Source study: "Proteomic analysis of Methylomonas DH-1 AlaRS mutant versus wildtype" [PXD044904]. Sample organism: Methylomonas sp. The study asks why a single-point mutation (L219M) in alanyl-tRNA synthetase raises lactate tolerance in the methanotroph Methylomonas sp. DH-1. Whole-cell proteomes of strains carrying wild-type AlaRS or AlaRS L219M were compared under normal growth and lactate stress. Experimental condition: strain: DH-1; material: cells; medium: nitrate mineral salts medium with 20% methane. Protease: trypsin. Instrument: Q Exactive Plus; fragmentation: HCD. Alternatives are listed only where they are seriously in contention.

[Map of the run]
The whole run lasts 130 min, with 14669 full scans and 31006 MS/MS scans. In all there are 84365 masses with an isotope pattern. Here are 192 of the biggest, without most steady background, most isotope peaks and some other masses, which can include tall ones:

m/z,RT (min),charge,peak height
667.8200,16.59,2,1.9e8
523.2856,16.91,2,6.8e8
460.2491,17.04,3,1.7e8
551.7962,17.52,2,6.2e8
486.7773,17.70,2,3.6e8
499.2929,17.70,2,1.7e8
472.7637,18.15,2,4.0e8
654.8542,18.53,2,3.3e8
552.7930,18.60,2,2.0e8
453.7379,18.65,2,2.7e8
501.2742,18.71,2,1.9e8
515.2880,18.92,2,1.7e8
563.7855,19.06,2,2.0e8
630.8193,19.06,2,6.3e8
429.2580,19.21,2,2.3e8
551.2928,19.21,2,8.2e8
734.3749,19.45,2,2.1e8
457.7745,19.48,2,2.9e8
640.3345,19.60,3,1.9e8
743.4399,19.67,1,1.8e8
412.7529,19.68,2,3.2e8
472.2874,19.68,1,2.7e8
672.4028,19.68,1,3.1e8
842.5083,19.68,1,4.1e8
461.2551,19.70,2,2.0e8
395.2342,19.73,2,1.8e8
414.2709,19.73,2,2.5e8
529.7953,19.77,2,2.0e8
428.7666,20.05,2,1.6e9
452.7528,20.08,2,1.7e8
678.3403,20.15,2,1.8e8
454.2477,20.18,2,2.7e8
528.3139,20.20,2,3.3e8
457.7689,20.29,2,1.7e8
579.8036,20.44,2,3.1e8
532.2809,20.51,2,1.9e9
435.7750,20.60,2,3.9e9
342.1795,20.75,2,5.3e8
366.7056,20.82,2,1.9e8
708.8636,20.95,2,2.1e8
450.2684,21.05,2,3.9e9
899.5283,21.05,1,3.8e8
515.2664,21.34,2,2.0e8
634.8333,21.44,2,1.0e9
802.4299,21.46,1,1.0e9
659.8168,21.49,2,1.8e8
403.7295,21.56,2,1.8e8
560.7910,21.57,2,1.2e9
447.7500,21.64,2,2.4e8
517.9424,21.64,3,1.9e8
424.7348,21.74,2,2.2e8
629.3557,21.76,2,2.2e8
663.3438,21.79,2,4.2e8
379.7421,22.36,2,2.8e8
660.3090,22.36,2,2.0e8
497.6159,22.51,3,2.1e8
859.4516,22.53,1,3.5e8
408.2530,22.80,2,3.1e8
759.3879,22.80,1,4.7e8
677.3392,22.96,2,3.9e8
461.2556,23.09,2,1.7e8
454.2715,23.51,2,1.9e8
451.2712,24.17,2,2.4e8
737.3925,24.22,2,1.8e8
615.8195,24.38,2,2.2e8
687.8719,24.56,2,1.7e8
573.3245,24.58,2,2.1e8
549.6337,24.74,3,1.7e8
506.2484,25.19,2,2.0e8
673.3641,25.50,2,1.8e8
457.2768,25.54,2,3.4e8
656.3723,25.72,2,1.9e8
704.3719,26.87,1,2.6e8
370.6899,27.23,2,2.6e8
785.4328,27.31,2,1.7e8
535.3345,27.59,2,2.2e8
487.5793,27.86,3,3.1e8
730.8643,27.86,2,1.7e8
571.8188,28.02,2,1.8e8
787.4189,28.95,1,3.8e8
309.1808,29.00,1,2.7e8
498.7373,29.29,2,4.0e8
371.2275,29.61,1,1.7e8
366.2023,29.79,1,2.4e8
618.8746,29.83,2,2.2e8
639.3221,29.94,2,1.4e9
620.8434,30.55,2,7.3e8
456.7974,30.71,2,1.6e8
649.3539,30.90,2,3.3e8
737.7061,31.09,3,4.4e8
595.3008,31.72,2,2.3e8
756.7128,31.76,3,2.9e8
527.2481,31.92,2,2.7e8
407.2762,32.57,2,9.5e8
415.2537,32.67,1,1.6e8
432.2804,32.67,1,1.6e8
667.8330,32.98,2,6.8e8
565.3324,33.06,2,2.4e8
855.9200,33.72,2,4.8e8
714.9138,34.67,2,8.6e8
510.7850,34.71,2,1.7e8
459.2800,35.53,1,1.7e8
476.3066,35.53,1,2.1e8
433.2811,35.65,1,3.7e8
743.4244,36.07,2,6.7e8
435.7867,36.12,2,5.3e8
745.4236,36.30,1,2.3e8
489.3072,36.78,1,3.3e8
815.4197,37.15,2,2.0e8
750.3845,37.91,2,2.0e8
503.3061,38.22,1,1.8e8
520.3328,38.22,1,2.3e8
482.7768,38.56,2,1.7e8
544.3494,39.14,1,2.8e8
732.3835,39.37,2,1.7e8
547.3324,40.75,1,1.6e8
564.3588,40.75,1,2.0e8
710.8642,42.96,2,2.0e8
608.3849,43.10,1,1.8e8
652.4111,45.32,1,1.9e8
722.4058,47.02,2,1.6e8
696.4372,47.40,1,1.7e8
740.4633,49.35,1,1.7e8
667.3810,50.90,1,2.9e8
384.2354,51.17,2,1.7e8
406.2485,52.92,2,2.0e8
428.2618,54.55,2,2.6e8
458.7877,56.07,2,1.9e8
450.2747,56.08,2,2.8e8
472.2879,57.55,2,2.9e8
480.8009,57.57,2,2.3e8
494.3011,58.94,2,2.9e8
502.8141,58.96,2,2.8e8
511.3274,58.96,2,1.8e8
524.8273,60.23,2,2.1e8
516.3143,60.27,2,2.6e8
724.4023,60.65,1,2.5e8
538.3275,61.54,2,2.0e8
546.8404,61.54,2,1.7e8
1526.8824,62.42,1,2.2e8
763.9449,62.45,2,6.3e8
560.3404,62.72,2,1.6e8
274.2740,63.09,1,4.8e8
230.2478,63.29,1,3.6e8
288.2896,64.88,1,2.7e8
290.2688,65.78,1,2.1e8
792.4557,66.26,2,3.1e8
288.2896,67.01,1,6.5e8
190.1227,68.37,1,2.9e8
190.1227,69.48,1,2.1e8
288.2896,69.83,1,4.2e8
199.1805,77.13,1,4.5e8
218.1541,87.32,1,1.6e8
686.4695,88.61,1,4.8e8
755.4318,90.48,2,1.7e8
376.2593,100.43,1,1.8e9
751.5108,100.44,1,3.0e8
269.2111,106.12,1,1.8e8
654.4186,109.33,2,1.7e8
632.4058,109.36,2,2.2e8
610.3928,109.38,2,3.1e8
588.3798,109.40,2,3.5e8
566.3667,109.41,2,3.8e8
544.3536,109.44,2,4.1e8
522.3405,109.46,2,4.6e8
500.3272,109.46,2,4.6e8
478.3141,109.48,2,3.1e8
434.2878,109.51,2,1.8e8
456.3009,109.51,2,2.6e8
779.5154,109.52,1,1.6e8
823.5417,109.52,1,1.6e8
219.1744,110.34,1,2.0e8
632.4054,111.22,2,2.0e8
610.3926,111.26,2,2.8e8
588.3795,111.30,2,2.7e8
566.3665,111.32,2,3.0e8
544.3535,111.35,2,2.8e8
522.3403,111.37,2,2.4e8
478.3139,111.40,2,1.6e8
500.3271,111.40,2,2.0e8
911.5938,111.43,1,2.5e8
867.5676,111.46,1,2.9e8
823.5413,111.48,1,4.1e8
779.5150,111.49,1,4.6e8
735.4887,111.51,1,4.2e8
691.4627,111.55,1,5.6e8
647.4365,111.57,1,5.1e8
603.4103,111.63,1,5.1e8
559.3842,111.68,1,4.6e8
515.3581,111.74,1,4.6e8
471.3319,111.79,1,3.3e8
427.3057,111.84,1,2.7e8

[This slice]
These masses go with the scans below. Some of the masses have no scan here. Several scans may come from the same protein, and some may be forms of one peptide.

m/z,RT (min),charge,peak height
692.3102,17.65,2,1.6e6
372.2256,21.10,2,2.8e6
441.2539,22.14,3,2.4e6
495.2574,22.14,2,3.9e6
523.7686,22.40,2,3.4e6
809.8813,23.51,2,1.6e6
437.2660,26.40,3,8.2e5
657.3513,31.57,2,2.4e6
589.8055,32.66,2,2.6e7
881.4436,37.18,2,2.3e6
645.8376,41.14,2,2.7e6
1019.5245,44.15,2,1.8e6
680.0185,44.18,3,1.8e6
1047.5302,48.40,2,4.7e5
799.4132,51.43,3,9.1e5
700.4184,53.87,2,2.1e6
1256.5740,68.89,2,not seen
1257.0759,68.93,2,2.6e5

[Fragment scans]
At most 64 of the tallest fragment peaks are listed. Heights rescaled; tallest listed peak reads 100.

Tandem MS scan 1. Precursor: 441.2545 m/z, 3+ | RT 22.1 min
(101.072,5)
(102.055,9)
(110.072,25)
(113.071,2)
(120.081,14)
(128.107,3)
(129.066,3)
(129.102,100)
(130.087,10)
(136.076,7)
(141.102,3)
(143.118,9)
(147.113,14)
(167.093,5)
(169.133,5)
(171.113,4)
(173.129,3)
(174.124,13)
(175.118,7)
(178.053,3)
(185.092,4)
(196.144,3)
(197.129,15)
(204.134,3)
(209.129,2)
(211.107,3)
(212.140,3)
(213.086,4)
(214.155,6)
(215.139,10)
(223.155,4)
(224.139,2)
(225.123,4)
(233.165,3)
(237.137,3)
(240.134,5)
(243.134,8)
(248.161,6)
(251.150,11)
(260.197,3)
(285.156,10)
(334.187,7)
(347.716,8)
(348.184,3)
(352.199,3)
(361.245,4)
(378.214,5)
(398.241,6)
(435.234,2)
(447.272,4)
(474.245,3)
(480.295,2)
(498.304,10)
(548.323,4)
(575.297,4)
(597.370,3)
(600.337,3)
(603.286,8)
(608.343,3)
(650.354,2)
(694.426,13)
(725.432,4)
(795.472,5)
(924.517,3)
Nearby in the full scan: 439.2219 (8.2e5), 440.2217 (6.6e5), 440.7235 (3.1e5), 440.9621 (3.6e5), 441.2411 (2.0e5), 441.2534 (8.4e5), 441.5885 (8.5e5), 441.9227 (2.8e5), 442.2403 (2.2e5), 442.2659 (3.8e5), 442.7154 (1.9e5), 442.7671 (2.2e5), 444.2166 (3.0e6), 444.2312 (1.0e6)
Marked peaks: 147.113 = y1, 248.161 = y2, 361.245 = y3, 498.304 = y4, 597.370 = y5, 694.426 = y6, 347.716 = y6²⁺, 795.472 = y7, 924.517 = y8, 285.156 = b2, 398.241 = b3, 130.087 = y1-NH3, 480.295 = y4-H2O, 129.102 = a1, 169.133 = internal PV-CO, 197.129 = internal PV, 215.139 = internal LT, 223.155 = internal HL-CO, 225.123 = internal LE-H2O, 237.137 = internal VH, 243.134 = internal LE, 251.150 = internal HL, 334.187 = internal PVH, 352.199 = internal HLT, 435.234 = internal TPVH, 447.272 = internal PVHL, 548.323 = internal PVHLT, 101.072 = immonium Q, 102.055 = immonium E, 110.072 = immonium H
What it could be:
1. (+57.02)-VQLETPVHLTK	75%
Protein: Chaperone protein DnaJ (dnaJ, A0A291ILC4, Methylomonas koyamae), if the peptide is right

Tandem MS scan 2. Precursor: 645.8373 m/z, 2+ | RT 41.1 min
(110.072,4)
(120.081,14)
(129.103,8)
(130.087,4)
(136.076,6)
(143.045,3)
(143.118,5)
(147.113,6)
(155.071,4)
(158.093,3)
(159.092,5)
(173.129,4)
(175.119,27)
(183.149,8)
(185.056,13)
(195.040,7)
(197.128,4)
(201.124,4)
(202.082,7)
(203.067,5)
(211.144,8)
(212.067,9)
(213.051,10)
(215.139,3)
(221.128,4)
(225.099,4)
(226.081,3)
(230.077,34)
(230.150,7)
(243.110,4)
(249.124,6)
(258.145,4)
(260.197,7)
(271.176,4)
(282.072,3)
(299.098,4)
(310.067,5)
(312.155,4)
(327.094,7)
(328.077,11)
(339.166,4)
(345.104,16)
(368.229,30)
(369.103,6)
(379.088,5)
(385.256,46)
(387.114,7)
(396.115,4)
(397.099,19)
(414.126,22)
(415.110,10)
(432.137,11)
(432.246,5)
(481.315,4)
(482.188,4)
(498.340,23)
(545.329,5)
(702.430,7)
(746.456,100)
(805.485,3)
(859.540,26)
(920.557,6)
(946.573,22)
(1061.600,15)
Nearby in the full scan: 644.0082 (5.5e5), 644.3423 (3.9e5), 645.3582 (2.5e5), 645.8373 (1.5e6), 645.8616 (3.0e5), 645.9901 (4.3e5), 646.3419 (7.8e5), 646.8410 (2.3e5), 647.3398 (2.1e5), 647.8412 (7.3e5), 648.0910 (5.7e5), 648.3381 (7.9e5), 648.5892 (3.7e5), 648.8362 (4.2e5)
Marked peaks: 175.119 = y1, 385.256 = y3, 498.340 = y4, 746.456 = y6, 859.540 = y7, 946.573 = y8, 1061.600 = y9, 230.077 = b2, 345.104 = b3, 432.137 = b4, 158.093 = y1-NH3, 271.176 = y2-NH3, 368.229 = y3-NH3, 481.315 = y4-NH3, 212.067 = b2-H2O, 213.051 = b2-NH3, 327.094 = b3-H2O, 328.077 = b3-NH3, 414.126 = b4-H2O, 415.110 = b4-NH3, 202.082 = a2, 173.129 = internal SI-CO, 183.149 = internal LP-CO, 185.056 = internal DS-H2O, 197.128 = internal IT-H2O, 201.124 = internal SI, 203.067 = internal DS, 211.144 = internal LP, 215.139 = internal IT, 221.128 = internal TF-CO, 249.124 = internal TF, 120.081 = immonium F
What it could be:
1. DNDSITFLPIR	99%
Protein: endopeptidase La (A1356_11415, A0A291IDL0, Methylomonas koyamae)

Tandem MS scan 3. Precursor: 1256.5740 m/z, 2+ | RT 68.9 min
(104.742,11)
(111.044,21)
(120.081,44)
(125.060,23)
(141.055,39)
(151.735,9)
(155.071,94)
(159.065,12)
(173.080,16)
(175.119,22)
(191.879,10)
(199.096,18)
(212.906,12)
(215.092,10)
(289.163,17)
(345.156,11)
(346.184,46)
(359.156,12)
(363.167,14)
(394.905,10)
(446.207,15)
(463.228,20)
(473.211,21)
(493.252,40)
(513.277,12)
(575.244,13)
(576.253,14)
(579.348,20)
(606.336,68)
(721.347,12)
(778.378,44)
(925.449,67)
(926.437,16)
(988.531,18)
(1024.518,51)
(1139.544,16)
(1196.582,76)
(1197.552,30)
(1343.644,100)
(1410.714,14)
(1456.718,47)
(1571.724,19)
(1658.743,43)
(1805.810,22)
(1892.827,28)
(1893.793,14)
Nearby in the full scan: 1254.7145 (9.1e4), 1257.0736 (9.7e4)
Marked peaks: 175.119 = y1, 289.163 = y3, 346.184 = y4, 493.252 = y5, 606.336 = y6, 778.378 = y8, 925.449 = y9, 1024.518 = y10, 1139.544 = y11, 1196.582 = y12, 1343.644 = y13, 1456.718 = y14, 1571.724 = y15, 363.167 = b4, 345.156 = b4-H2O, 473.211 = b6-H2O, 359.156 = internal TGAE, 120.081 = immonium F
What it could be:
1. GGFTGAESFSDIFGDVFGDIFGGGR	99%
Protein: Chaperone protein DnaJ (dnaJ, A0A291ILC4, Methylomonas koyamae)

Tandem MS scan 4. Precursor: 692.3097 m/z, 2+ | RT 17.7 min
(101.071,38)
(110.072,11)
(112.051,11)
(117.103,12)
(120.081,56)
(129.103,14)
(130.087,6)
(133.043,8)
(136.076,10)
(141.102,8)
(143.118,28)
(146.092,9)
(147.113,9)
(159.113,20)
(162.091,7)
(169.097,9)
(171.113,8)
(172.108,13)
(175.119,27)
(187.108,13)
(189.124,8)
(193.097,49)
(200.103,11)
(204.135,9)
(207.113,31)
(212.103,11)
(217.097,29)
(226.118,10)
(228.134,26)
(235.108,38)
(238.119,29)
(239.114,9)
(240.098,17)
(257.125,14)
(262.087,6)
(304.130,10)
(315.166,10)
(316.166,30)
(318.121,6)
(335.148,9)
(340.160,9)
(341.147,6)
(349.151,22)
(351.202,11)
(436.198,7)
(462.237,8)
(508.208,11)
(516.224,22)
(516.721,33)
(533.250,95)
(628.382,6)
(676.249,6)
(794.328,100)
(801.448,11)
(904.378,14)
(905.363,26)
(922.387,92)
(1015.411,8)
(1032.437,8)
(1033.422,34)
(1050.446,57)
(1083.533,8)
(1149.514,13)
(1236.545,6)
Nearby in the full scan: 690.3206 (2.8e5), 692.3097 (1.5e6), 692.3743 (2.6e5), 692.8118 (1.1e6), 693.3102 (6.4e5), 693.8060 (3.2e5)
Marked peaks: 175.119 = y1, 335.148 = y2, 436.198 = y3, 533.250 = y4, 794.328 = y6, 922.387 = y7, 1050.446 = y8, 1149.514 = y9, 1236.545 = y10, 235.108 = b2, 462.237 = b4, 318.121 = y2-NH3, 516.224 = y4-NH3, 676.249 = y5-NH3, 904.378 = y7-H2O, 905.363 = y7-NH3, 1033.422 = y8-NH3, 516.721 = y8-H2O²⁺, 217.097 = b2-H2O, 316.166 = b3-H2O, 1032.437 = b9-NH3, 207.113 = a2, 159.113 = internal SV-CO, 169.097 = internal SV-H2O, 187.108 = internal SV, 228.134 = internal VQ, 257.125 = internal QQ, 262.087 = internal TC(+57.02), 315.166 = internal SVQ, 101.071 = immonium Q, 120.081 = immonium F, 133.043 = immonium C(cam)
What it could be:
1. FSVQQTC(+57.02)PTC(+57.02)R	99%
Protein: Chaperone protein DnaJ (dnaJ, A0A291ILC4, Methylomonas koyamae)

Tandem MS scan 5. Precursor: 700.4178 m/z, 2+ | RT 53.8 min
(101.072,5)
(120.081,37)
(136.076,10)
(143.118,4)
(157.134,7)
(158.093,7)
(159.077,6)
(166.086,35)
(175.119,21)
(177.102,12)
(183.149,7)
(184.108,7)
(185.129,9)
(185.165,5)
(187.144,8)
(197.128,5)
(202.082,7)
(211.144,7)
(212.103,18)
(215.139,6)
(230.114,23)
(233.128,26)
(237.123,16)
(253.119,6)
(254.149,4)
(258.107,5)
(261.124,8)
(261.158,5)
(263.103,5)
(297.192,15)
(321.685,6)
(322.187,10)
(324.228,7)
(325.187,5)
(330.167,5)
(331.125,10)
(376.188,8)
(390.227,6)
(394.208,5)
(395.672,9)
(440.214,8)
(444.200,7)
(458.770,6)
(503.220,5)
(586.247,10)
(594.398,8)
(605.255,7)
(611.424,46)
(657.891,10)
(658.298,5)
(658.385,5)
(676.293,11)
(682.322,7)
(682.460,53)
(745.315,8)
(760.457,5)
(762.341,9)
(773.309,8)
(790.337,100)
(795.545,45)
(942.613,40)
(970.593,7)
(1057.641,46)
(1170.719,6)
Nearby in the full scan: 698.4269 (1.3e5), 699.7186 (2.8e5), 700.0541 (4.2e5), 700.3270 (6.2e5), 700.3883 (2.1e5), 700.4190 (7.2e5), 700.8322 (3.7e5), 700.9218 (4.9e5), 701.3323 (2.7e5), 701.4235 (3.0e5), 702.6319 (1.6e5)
Marked peaks: 175.119 = y1, 611.424 = y5, 682.460 = y6, 795.545 = y7, 942.613 = y8, 1057.641 = y9, 1170.719 = y10, 230.114 = b3, 158.093 = y1-NH3, 594.398 = y5-NH3, 212.103 = b3-H2O, 325.187 = b4-H2O, 440.214 = b5-H2O, 101.072 = a2, 157.134 = internal LA-CO, 159.077 = internal GT, 183.149 = internal PL-CO, 185.129 = internal LA, 187.144 = internal TL-CO, 197.128 = internal TL-H2O, 211.144 = internal PL, 215.139 = internal TL, 261.158 = internal FL, 263.103 = internal DF, 324.228 = internal PLL, 330.167 = internal TLD, 376.188 = internal LDF, 120.081 = immonium F
What it could be:
1. AGTLDFLAPLLIR	99%
Protein: DoxX family protein (A1356_04515, A0AA91DH53, Methylomonas koyamae)

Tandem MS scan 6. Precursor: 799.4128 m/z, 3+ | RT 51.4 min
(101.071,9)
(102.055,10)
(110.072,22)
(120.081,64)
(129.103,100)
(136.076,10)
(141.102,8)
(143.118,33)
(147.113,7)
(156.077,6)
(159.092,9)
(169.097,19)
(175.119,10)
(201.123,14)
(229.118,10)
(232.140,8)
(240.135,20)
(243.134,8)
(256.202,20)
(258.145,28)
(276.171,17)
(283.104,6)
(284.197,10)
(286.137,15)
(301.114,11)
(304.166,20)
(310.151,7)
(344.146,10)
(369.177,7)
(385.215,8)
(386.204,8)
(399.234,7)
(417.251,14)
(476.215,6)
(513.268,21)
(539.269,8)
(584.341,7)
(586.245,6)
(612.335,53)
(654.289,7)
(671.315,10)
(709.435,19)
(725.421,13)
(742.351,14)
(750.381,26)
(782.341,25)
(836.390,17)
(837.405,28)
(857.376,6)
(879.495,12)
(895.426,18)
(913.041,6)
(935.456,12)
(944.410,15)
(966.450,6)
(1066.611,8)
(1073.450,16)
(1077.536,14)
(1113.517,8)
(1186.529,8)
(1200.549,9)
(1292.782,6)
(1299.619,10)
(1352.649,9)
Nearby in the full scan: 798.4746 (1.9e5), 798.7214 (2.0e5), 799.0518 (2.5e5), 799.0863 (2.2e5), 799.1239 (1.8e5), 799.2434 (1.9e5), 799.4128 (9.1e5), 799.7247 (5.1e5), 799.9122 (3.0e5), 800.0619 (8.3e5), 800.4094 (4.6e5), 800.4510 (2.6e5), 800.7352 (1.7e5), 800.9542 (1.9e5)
Marked peaks: 147.113 = y1, 750.381 = y6, 837.405 = y7, 966.450 = y8, 1113.517 = y9, 1352.649 = y12, 284.197 = b2, 513.268 = b4, 612.335 = b5, 725.421 = b6, 129.103 = y1-H2O, 258.145 = y2-NH3, 386.204 = y3-NH3, 879.495 = b8-H2O, 143.118 = a1, 256.202 = a2, 584.341 = a5, 240.135 = internal PAA, 476.215 = internal PSYQ, 101.071 = immonium Q, 102.055 = immonium E, 120.081 = immonium F, 136.076 = immonium Y
What it could be:
1. (+57.02)-LIDNVLATFPAAFESPSYQQK	75%
Protein: endopeptidase La (A1356_11415, A0A291IDL0, Methylomonas koyamae), if the peptide is right

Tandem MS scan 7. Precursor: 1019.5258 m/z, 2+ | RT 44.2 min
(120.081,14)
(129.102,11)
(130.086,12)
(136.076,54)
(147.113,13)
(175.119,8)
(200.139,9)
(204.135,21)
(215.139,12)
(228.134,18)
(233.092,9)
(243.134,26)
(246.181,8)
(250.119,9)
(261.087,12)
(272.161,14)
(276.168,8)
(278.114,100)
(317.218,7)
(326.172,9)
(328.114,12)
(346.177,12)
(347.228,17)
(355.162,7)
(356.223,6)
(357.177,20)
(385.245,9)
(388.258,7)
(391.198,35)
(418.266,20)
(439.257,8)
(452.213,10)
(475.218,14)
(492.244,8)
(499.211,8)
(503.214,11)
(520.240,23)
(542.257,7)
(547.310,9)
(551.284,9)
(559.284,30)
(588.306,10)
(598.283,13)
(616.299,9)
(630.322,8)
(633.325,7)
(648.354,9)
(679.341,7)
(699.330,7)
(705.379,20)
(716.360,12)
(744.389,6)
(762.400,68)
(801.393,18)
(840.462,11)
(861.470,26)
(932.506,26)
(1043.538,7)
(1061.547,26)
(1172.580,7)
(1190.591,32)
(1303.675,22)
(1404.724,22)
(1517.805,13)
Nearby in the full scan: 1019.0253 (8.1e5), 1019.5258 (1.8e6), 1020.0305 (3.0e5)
Marked peaks: 147.113 = y1, 246.181 = y2, 347.228 = y3, 418.266 = y4, 547.310 = y5, 648.354 = y6, 705.379 = y7, 762.400 = y8, 861.470 = y9, 932.506 = y10, 1061.547 = y11, 1190.591 = y12, 1303.675 = y13, 1404.724 = y14, 1517.805 = y15, 278.114 = b2, 391.198 = b3, 520.240 = b4, 633.325 = b5, 129.102 = y1-H2O, 130.086 = y1-NH3, 744.389 = y8-H2O, 1043.538 = y11-H2O, 1172.580 = y12-H2O, 261.087 = b2-NH3, 503.214 = b4-NH3, 616.299 = b5-NH3, 716.360 = b6-H2O, 250.119 = a2, 492.244 = a4, 200.139 = internal NL-CO, 215.139 = internal LT, 228.134 = internal NL, 243.134 = internal LE, 272.161 = internal ATV, 357.177 = internal NLE, 136.076 = immonium Y
What it could be:
1. YNLELTLEEAVGGTEATVK as its M+1 isotope	99%
Protein: Chaperone protein DnaJ (dnaJ, A0A291ILC4, Methylomonas koyamae)

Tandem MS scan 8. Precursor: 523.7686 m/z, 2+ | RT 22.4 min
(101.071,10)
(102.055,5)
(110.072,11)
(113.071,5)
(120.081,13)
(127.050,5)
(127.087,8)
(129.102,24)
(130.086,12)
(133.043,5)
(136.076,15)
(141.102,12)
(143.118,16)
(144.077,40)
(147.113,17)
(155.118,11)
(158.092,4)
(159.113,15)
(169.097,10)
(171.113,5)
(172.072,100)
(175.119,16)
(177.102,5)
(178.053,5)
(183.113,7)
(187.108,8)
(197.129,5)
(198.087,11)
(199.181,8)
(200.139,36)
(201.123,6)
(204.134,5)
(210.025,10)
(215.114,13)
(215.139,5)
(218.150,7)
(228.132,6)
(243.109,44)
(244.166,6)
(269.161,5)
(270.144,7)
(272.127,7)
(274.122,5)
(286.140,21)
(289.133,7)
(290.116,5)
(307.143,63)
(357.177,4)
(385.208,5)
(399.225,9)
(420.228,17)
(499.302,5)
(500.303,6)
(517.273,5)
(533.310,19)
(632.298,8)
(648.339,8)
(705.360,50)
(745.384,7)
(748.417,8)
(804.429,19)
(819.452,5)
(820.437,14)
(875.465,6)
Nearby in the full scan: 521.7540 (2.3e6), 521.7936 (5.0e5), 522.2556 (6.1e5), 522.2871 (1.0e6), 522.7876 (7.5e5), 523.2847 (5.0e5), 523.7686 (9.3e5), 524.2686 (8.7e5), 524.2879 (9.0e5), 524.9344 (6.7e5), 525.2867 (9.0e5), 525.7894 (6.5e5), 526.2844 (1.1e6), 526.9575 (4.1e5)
Marked peaks: 147.113 = y1, 307.143 = y2, 420.228 = y3, 533.310 = y4, 648.339 = y5, 705.360 = y6, 804.429 = y7, 875.465 = y8, 172.072 = b2, 243.109 = b3, 129.102 = y1-H2O, 130.086 = y1-NH3, 289.133 = y2-H2O, 290.116 = y2-NH3, 144.077 = a2, 215.114 = a3, 143.118 = internal AV-CO, 171.113 = internal AV, 228.132 = internal GAV, 274.122 = internal LC(+57.02), 286.140 = internal GDL, 385.208 = internal VGDL, 399.225 = internal GDLL, 133.043 = immonium C(cam)
What it could be:
1. (+57.02)-GGAVGDLLC(+57.02)K	75%
Protein: Chaperone protein DnaJ (dnaJ, A0A291ILC4, Methylomonas koyamae), if the peptide is right

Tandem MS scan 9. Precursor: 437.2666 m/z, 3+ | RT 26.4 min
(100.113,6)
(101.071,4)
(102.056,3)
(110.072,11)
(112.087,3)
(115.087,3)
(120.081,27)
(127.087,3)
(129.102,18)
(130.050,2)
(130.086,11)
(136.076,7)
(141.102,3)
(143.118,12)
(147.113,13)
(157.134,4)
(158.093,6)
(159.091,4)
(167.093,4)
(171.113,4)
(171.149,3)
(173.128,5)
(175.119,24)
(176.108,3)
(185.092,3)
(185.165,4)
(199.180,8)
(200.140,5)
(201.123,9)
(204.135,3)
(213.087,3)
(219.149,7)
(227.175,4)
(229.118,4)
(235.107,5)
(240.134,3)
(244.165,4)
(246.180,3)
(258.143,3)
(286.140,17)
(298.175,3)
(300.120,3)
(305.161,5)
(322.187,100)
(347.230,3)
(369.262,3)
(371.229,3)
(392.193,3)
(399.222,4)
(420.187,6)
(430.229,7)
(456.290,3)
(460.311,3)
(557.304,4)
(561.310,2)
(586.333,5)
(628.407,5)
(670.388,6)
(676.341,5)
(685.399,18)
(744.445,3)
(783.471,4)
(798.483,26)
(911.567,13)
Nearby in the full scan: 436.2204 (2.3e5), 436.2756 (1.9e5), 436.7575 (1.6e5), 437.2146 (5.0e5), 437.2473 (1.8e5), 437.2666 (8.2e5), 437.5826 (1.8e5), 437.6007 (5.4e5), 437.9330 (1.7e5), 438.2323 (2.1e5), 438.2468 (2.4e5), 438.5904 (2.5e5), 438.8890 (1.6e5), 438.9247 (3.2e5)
Marked peaks: 147.113 = y1, 167.093 = y3²⁺, 430.229 = y4, 586.333 = y5, 685.399 = y6, 798.483 = y7, 911.567 = y8, 456.290 = y8²⁺, 171.113 = b2, 286.140 = b3, 399.222 = b4, 129.102 = y1-H2O, 130.086 = y1-NH3, 143.118 = a2, 258.143 = a3, 371.229 = a4, 369.262 = internal LVR, 102.056 = immonium E, 112.087 = immonium R-NH3
What it could be:
1. IGDLLLVRPGEK	99%
Protein: P-type Cu(+) transporter (A1507_16885, A0A177N6X5, Methylomonas koyamae)

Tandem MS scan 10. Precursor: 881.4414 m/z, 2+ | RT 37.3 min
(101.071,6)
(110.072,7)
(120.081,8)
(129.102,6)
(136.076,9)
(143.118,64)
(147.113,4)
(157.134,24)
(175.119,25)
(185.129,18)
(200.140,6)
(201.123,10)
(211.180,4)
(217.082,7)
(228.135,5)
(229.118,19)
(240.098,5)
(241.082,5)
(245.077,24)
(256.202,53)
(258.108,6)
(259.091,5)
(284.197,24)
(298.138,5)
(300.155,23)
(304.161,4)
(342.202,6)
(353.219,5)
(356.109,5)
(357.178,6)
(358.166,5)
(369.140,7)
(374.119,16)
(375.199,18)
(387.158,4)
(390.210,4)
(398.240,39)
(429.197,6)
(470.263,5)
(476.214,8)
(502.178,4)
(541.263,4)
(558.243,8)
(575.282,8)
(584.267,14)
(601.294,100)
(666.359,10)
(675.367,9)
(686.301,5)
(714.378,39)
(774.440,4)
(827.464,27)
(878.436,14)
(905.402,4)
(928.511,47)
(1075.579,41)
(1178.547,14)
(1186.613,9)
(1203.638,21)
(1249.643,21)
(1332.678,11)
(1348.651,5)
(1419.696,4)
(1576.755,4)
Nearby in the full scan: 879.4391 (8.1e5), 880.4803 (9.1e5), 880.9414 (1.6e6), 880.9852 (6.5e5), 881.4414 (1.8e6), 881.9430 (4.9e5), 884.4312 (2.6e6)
Marked peaks: 175.119 = y1, 304.161 = y2, 375.199 = y3, 601.294 = y5, 714.378 = y6, 827.464 = y7, 928.511 = y8, 1075.579 = y9, 1203.638 = y10, 1332.678 = y11, 1576.755 = y13, 185.129 = b2, 300.155 = b3, 429.197 = b4, 558.243 = b5, 686.301 = b6, 584.267 = y5-NH3, 1186.613 = y10-NH3, 157.134 = a2, 201.123 = internal LD-CO, 217.082 = internal DE-CO, 229.118 = internal LD, 240.098 = internal EQ-H2O, 241.082 = internal EE-H2O, 245.077 = internal DE, 258.108 = internal EQ, 259.091 = internal EE, 298.138 = internal PEA, 356.109 = internal DEE-H2O, 374.119 = internal DEE, 502.178 = internal DEEQ, 101.071 = immonium Q, 120.081 = immonium F
What it could be:
1. ALDEEQFTLLPEAER as its M+1 isotope	99%
Protein: endopeptidase La (A1356_11415, A0A291IDL0, Methylomonas koyamae)

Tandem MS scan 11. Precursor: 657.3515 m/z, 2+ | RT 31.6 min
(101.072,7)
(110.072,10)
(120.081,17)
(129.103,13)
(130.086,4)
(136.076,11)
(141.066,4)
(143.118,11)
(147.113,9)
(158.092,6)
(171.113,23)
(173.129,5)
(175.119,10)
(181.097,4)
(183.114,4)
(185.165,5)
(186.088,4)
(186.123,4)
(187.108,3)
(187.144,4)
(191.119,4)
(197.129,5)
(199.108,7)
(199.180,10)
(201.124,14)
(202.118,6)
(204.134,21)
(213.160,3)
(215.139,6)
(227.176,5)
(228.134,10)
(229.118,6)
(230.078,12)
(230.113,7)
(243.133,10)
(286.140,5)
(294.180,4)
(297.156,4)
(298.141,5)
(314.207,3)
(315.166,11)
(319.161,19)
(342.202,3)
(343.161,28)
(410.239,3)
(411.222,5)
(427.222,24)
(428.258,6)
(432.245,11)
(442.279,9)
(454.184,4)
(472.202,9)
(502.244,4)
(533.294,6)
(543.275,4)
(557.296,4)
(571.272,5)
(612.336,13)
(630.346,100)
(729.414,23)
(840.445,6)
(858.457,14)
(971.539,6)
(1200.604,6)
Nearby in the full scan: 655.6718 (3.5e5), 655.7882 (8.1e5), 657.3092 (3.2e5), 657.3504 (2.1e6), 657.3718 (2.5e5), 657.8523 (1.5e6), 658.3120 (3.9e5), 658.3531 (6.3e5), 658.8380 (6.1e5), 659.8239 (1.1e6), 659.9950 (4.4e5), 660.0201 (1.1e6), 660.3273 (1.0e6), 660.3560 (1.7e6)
Marked peaks: 147.113 = y1, 204.134 = y2, 319.161 = y3, 432.245 = y4, 533.294 = y5, 630.346 = y6, 729.414 = y7, 858.457 = y8, 971.539 = y9, 1200.604 = y12, 171.113 = b2, 228.134 = b3, 343.161 = b4, 129.103 = y1-H2O, 130.086 = y1-NH3, 186.123 = y2-H2O, 187.108 = y2-NH3, 612.336 = y6-H2O, 840.445 = y8-H2O, 143.118 = a2, 315.166 = a4, 181.097 = internal PT-H2O, 187.144 = internal TL-CO, 197.129 = internal VP, 199.108 = internal PT, 201.124 = internal DL-CO, 215.139 = internal TL, 229.118 = internal DL, 230.078 = internal GGD, 243.133 = internal LE, 286.140 = internal GDL, 342.202 = internal LEV, 427.222 = internal EVPT
What it could be:
1. LGGDLEVPTLDGK	99%
Protein: Chaperone protein DnaJ (dnaJ, A0A291ILC4, Methylomonas koyamae)

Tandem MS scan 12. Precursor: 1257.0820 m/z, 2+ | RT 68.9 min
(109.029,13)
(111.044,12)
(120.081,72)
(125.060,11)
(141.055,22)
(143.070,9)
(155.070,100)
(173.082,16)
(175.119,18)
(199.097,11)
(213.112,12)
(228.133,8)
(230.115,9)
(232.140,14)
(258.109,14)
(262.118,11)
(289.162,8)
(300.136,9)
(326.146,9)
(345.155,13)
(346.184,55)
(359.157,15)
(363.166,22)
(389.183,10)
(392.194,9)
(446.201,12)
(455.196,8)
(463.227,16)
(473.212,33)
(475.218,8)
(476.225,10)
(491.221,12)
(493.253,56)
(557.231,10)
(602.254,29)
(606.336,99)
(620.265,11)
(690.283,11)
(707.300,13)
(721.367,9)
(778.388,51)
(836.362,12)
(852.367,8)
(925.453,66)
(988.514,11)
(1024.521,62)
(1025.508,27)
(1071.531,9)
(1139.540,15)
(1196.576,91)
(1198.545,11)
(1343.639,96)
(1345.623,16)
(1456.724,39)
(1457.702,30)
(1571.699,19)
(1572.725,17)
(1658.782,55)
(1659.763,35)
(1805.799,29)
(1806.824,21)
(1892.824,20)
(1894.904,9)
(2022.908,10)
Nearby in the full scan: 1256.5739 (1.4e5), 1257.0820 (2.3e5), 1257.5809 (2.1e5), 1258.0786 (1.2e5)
Marked peaks: 175.119 = y1, 232.140 = y2, 289.162 = y3, 346.184 = y4, 493.253 = y5, 606.336 = y6, 721.367 = y7, 778.388 = y8, 925.453 = y9, 1024.521 = y10, 1139.540 = y11, 1196.576 = y12, 1343.639 = y13, 1456.724 = y14, 1658.782 = y16, 262.118 = b3, 363.166 = b4, 491.221 = b6, 620.265 = b7, 707.300 = b8, 476.225 = y5-NH3, 345.155 = b4-H2O, 473.212 = b6-H2O, 602.254 = b7-H2O, 836.362 = b9-H2O, 463.227 = a6, 230.115 = internal TGA, 258.109 = internal GAE, 359.157 = internal TGAE, 120.081 = immonium F
What it could be:
1. GGFTGAESFSDIFGDVFGDIFGGGR as its M+1 isotope	90%
Protein: Chaperone protein DnaJ (dnaJ, A0A291ILC4, Methylomonas koyamae)

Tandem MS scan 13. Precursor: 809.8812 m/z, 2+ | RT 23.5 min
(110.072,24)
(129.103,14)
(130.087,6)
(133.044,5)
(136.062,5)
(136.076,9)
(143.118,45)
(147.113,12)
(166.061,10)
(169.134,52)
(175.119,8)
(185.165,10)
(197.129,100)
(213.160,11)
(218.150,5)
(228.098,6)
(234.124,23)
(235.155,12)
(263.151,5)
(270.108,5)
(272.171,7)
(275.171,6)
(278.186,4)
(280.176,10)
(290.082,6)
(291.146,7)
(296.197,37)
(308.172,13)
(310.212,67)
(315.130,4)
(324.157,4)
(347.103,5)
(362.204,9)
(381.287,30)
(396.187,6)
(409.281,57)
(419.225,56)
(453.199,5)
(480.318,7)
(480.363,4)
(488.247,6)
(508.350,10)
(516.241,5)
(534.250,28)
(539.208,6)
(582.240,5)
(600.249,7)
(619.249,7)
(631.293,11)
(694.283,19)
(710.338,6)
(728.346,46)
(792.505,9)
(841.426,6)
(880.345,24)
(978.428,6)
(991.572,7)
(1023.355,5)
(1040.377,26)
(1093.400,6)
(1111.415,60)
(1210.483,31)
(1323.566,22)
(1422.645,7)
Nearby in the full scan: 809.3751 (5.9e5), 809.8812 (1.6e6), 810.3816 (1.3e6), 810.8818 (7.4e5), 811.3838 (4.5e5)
Marked peaks: 147.113 = y1, 218.150 = y2, 275.171 = y3, 362.204 = y4, 419.225 = y5, 534.250 = y6, 694.283 = y7, 880.345 = y9, 1040.377 = y10, 1111.415 = y11, 1210.483 = y12, 1323.566 = y13, 1422.645 = y14, 197.129 = b2, 296.197 = b3, 409.281 = b4, 508.350 = b5, 129.103 = y1-H2O, 130.087 = y1-NH3, 516.241 = y6-H2O, 1023.355 = y10-NH3, 1093.400 = y11-H2O, 278.186 = b3-H2O, 169.134 = a2, 381.287 = a4, 185.165 = internal VL-CO, 213.160 = internal VL, 290.082 = internal EC(+57.02), 310.212 = internal PVL, 347.103 = internal C(+57.02)GE, 480.318 = internal PVLVA, 133.044 = immonium C(cam)
What it could be:
1. VPVLVAC(+57.02)GEC(+57.02)N(+0.98)GSGAK	99%
Protein: Chaperone protein DnaJ (dnaJ, A0A291ILC4, Methylomonas koyamae)

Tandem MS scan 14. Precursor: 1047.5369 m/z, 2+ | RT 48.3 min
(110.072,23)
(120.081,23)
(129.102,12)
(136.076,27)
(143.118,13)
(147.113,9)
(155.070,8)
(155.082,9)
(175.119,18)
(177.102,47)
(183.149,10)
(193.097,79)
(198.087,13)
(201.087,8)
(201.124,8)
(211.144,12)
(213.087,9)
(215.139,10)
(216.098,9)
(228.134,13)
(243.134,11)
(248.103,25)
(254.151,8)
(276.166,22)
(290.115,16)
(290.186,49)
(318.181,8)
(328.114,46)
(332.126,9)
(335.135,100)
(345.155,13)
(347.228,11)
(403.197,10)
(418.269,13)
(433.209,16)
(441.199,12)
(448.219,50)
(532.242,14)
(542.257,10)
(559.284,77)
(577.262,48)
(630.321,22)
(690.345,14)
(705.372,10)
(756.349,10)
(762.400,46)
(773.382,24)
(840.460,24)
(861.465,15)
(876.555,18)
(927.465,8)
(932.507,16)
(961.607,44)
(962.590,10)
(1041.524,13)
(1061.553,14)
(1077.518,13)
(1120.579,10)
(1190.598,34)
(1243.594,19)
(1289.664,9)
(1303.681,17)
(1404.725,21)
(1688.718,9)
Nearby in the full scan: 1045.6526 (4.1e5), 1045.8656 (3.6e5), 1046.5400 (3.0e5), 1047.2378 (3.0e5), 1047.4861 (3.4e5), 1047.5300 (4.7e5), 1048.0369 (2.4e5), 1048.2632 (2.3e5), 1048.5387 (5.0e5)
Marked peaks: 147.113 = y1, 347.228 = y3, 418.269 = y4, 705.372 = y7, 762.400 = y8, 861.465 = y9, 932.507 = y10, 1061.553 = y11, 1190.598 = y12, 1303.681 = y13, 1404.725 = y14, 335.135 = b2, 448.219 = b3, 577.262 = b4, 690.345 = b5, 129.102 = y1-H2O, 773.382 = b6-H2O, 193.097 = a1, 198.087 = internal GGT-H2O, 201.087 = internal EA, 201.124 = internal TV, 215.139 = internal LT, 216.098 = internal GGT, 228.134 = internal NL, 243.134 = internal LE, 136.076 = immonium Y
What it could be:
1. (+57.02)-YNLELTLEEAVGGTEATVK	75%
Protein: Chaperone protein DnaJ (dnaJ, A0A291ILC4, Methylomonas koyamae), if the peptide is right

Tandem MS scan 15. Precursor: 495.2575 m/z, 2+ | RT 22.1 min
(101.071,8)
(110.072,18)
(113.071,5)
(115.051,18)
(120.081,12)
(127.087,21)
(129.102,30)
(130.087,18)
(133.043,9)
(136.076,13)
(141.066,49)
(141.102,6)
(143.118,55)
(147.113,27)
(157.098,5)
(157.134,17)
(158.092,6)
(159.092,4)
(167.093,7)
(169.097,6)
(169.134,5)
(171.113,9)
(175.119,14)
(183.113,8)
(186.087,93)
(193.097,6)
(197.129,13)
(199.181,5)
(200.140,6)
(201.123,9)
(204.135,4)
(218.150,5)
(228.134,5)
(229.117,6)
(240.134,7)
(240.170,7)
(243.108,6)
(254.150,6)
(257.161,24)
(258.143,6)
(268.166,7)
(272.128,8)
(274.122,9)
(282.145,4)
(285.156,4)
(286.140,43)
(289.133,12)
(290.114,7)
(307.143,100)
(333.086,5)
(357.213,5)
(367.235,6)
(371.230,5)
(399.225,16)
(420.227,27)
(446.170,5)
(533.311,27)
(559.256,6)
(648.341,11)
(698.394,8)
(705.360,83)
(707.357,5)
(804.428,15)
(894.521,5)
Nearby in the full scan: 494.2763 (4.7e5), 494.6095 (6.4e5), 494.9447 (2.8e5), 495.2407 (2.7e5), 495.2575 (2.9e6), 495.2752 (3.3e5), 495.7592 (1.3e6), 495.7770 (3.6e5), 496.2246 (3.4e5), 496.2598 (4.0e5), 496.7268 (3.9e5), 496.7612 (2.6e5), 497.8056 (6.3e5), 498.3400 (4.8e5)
Marked peaks: 147.113 = y1, 307.143 = y2, 420.227 = y3, 533.311 = y4, 648.341 = y5, 705.360 = y6, 804.428 = y7, 115.051 = b2, 186.087 = b3, 285.156 = b4, 129.102 = y1-H2O, 130.087 = y1-NH3, 289.133 = y2-H2O, 290.114 = y2-NH3, 158.092 = a3, 257.161 = a4, 143.118 = internal AV-CO, 157.098 = internal VG, 171.113 = internal AV, 201.123 = internal DL-CO, 228.134 = internal GAV, 229.117 = internal DL, 274.122 = internal LC(+57.02), 286.140 = internal GDL, 399.225 = internal GDLL, 133.043 = immonium C(cam)
What it could be:
1. GGAVGDLLC(+57.02)K	99%
Protein: Chaperone protein DnaJ (dnaJ, A0A291ILC4, Methylomonas koyamae)

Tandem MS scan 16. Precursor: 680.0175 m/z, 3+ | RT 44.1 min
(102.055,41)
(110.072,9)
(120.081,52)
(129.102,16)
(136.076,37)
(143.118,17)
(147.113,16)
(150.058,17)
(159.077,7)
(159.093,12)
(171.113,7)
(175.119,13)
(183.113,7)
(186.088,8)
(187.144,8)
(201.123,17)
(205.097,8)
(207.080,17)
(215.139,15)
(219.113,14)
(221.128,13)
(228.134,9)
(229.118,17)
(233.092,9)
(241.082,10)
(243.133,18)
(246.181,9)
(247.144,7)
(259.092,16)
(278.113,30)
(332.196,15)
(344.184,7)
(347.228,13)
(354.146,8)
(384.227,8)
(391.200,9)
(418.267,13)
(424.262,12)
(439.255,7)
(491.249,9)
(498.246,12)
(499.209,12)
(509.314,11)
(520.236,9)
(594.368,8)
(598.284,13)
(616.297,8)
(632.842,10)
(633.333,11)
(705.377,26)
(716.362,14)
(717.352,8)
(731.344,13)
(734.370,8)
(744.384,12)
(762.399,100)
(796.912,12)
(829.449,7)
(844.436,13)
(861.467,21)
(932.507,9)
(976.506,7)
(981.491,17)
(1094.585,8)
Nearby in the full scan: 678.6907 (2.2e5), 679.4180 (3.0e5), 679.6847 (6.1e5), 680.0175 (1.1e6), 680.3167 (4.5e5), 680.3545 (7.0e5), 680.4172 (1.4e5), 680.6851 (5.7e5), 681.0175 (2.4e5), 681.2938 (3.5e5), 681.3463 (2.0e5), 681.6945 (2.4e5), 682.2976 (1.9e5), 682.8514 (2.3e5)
Marked peaks: 147.113 = y1, 246.181 = y2, 347.228 = y3, 418.267 = y4, 705.377 = y7, 762.399 = y8, 861.467 = y9, 932.507 = y10, 278.113 = b2, 391.200 = b3, 520.236 = b4, 734.370 = b6, 976.506 = b8, 129.102 = y1-H2O, 201.123 = y4-NH3²⁺, 344.184 = y7-H2O²⁺, 744.384 = y8-H2O, 844.436 = y9-NH3, 616.297 = b5-NH3, 716.362 = b6-H2O, 717.352 = b6-NH3, 829.449 = b7-H2O, 143.118 = internal AV-CO, 159.077 = internal GT, 171.113 = internal AV, 187.144 = internal LT-CO, 215.139 = internal LT, 228.134 = internal NL, 241.082 = internal EE-H2O, 243.133 = internal LE, 259.092 = internal EE, 102.055 = immonium E, 136.076 = immonium Y
What it could be:
1. YNLELTLEEAVGGTEATVK as its M+1 isotope	99%
Protein: Chaperone protein DnaJ (dnaJ, A0A291ILC4, Methylomonas koyamae)

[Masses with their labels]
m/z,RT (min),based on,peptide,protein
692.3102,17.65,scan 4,FSVQQTC(+57.02)PTC(+57.02)R,dnaJ
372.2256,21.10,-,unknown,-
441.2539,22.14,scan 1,(+57.02)-VQLETPVHLTK (uncertain),"dnaJ, if the peptide is right"
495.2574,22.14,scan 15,GGAVGDLLC(+57.02)K,dnaJ
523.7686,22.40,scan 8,(+57.02)-GGAVGDLLC(+57.02)K (uncertain),"dnaJ, if the peptide is right"
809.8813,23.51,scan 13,VPVLVAC(+57.02)GEC(+57.02)N(+0.98)GSGAK,dnaJ
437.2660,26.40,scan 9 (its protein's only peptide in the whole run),IGDLLLVRPGEK,P-type Cu(+) transporter (A0A177N6X5) (rests on one peptide)
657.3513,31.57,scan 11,LGGDLEVPTLDGK,dnaJ
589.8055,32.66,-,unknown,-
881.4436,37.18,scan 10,ALDEEQFTLLPEAER as its M+1 isotope,endopeptidase La (A0A291IDL0)
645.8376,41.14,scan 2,DNDSITFLPIR,endopeptidase La (A0A291IDL0)
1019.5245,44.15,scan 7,YNLELTLEEAVGGTEATVK as its M+1 isotope,dnaJ
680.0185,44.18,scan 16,YNLELTLEEAVGGTEATVK as its M+1 isotope,dnaJ
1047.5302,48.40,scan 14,(+57.02)-YNLELTLEEAVGGTEATVK (uncertain),"dnaJ, if the peptide is right"
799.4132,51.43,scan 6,(+57.02)-LIDNVLATFPAAFESPSYQQK (uncertain),"endopeptidase La (A0A291IDL0), if the peptide is right"
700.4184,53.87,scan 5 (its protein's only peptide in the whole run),AGTLDFLAPLLIR,DoxX family protein (A0AA91DH53) (rests on one peptide)
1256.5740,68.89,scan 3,GGFTGAESFSDIFGDVFGDIFGGGR,dnaJ
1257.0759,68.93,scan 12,GGFTGAESFSDIFGDVFGDIFGGGR as its M+1 isotope,dnaJ

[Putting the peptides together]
- Scans 2 and 10: 2 peptides of endopeptidase La (A1356_11415, A0A291IDL0, Methylomonas koyamae). These scans cover residues 169-179 and 183-197 of its 795 residues. Scan 6 may belong here too.
- Scans 3, 4, 7, 11, 12, 13, 15 and 16: 6 peptides of Chaperone protein DnaJ (dnaJ, A0A291ILC4, Methylomonas koyamae). These scans cover residues 85-109, 123-157, 181-191, 280-292 and 319-328 of its 379 residues. Scans 1, 8 and 14 may belong here too.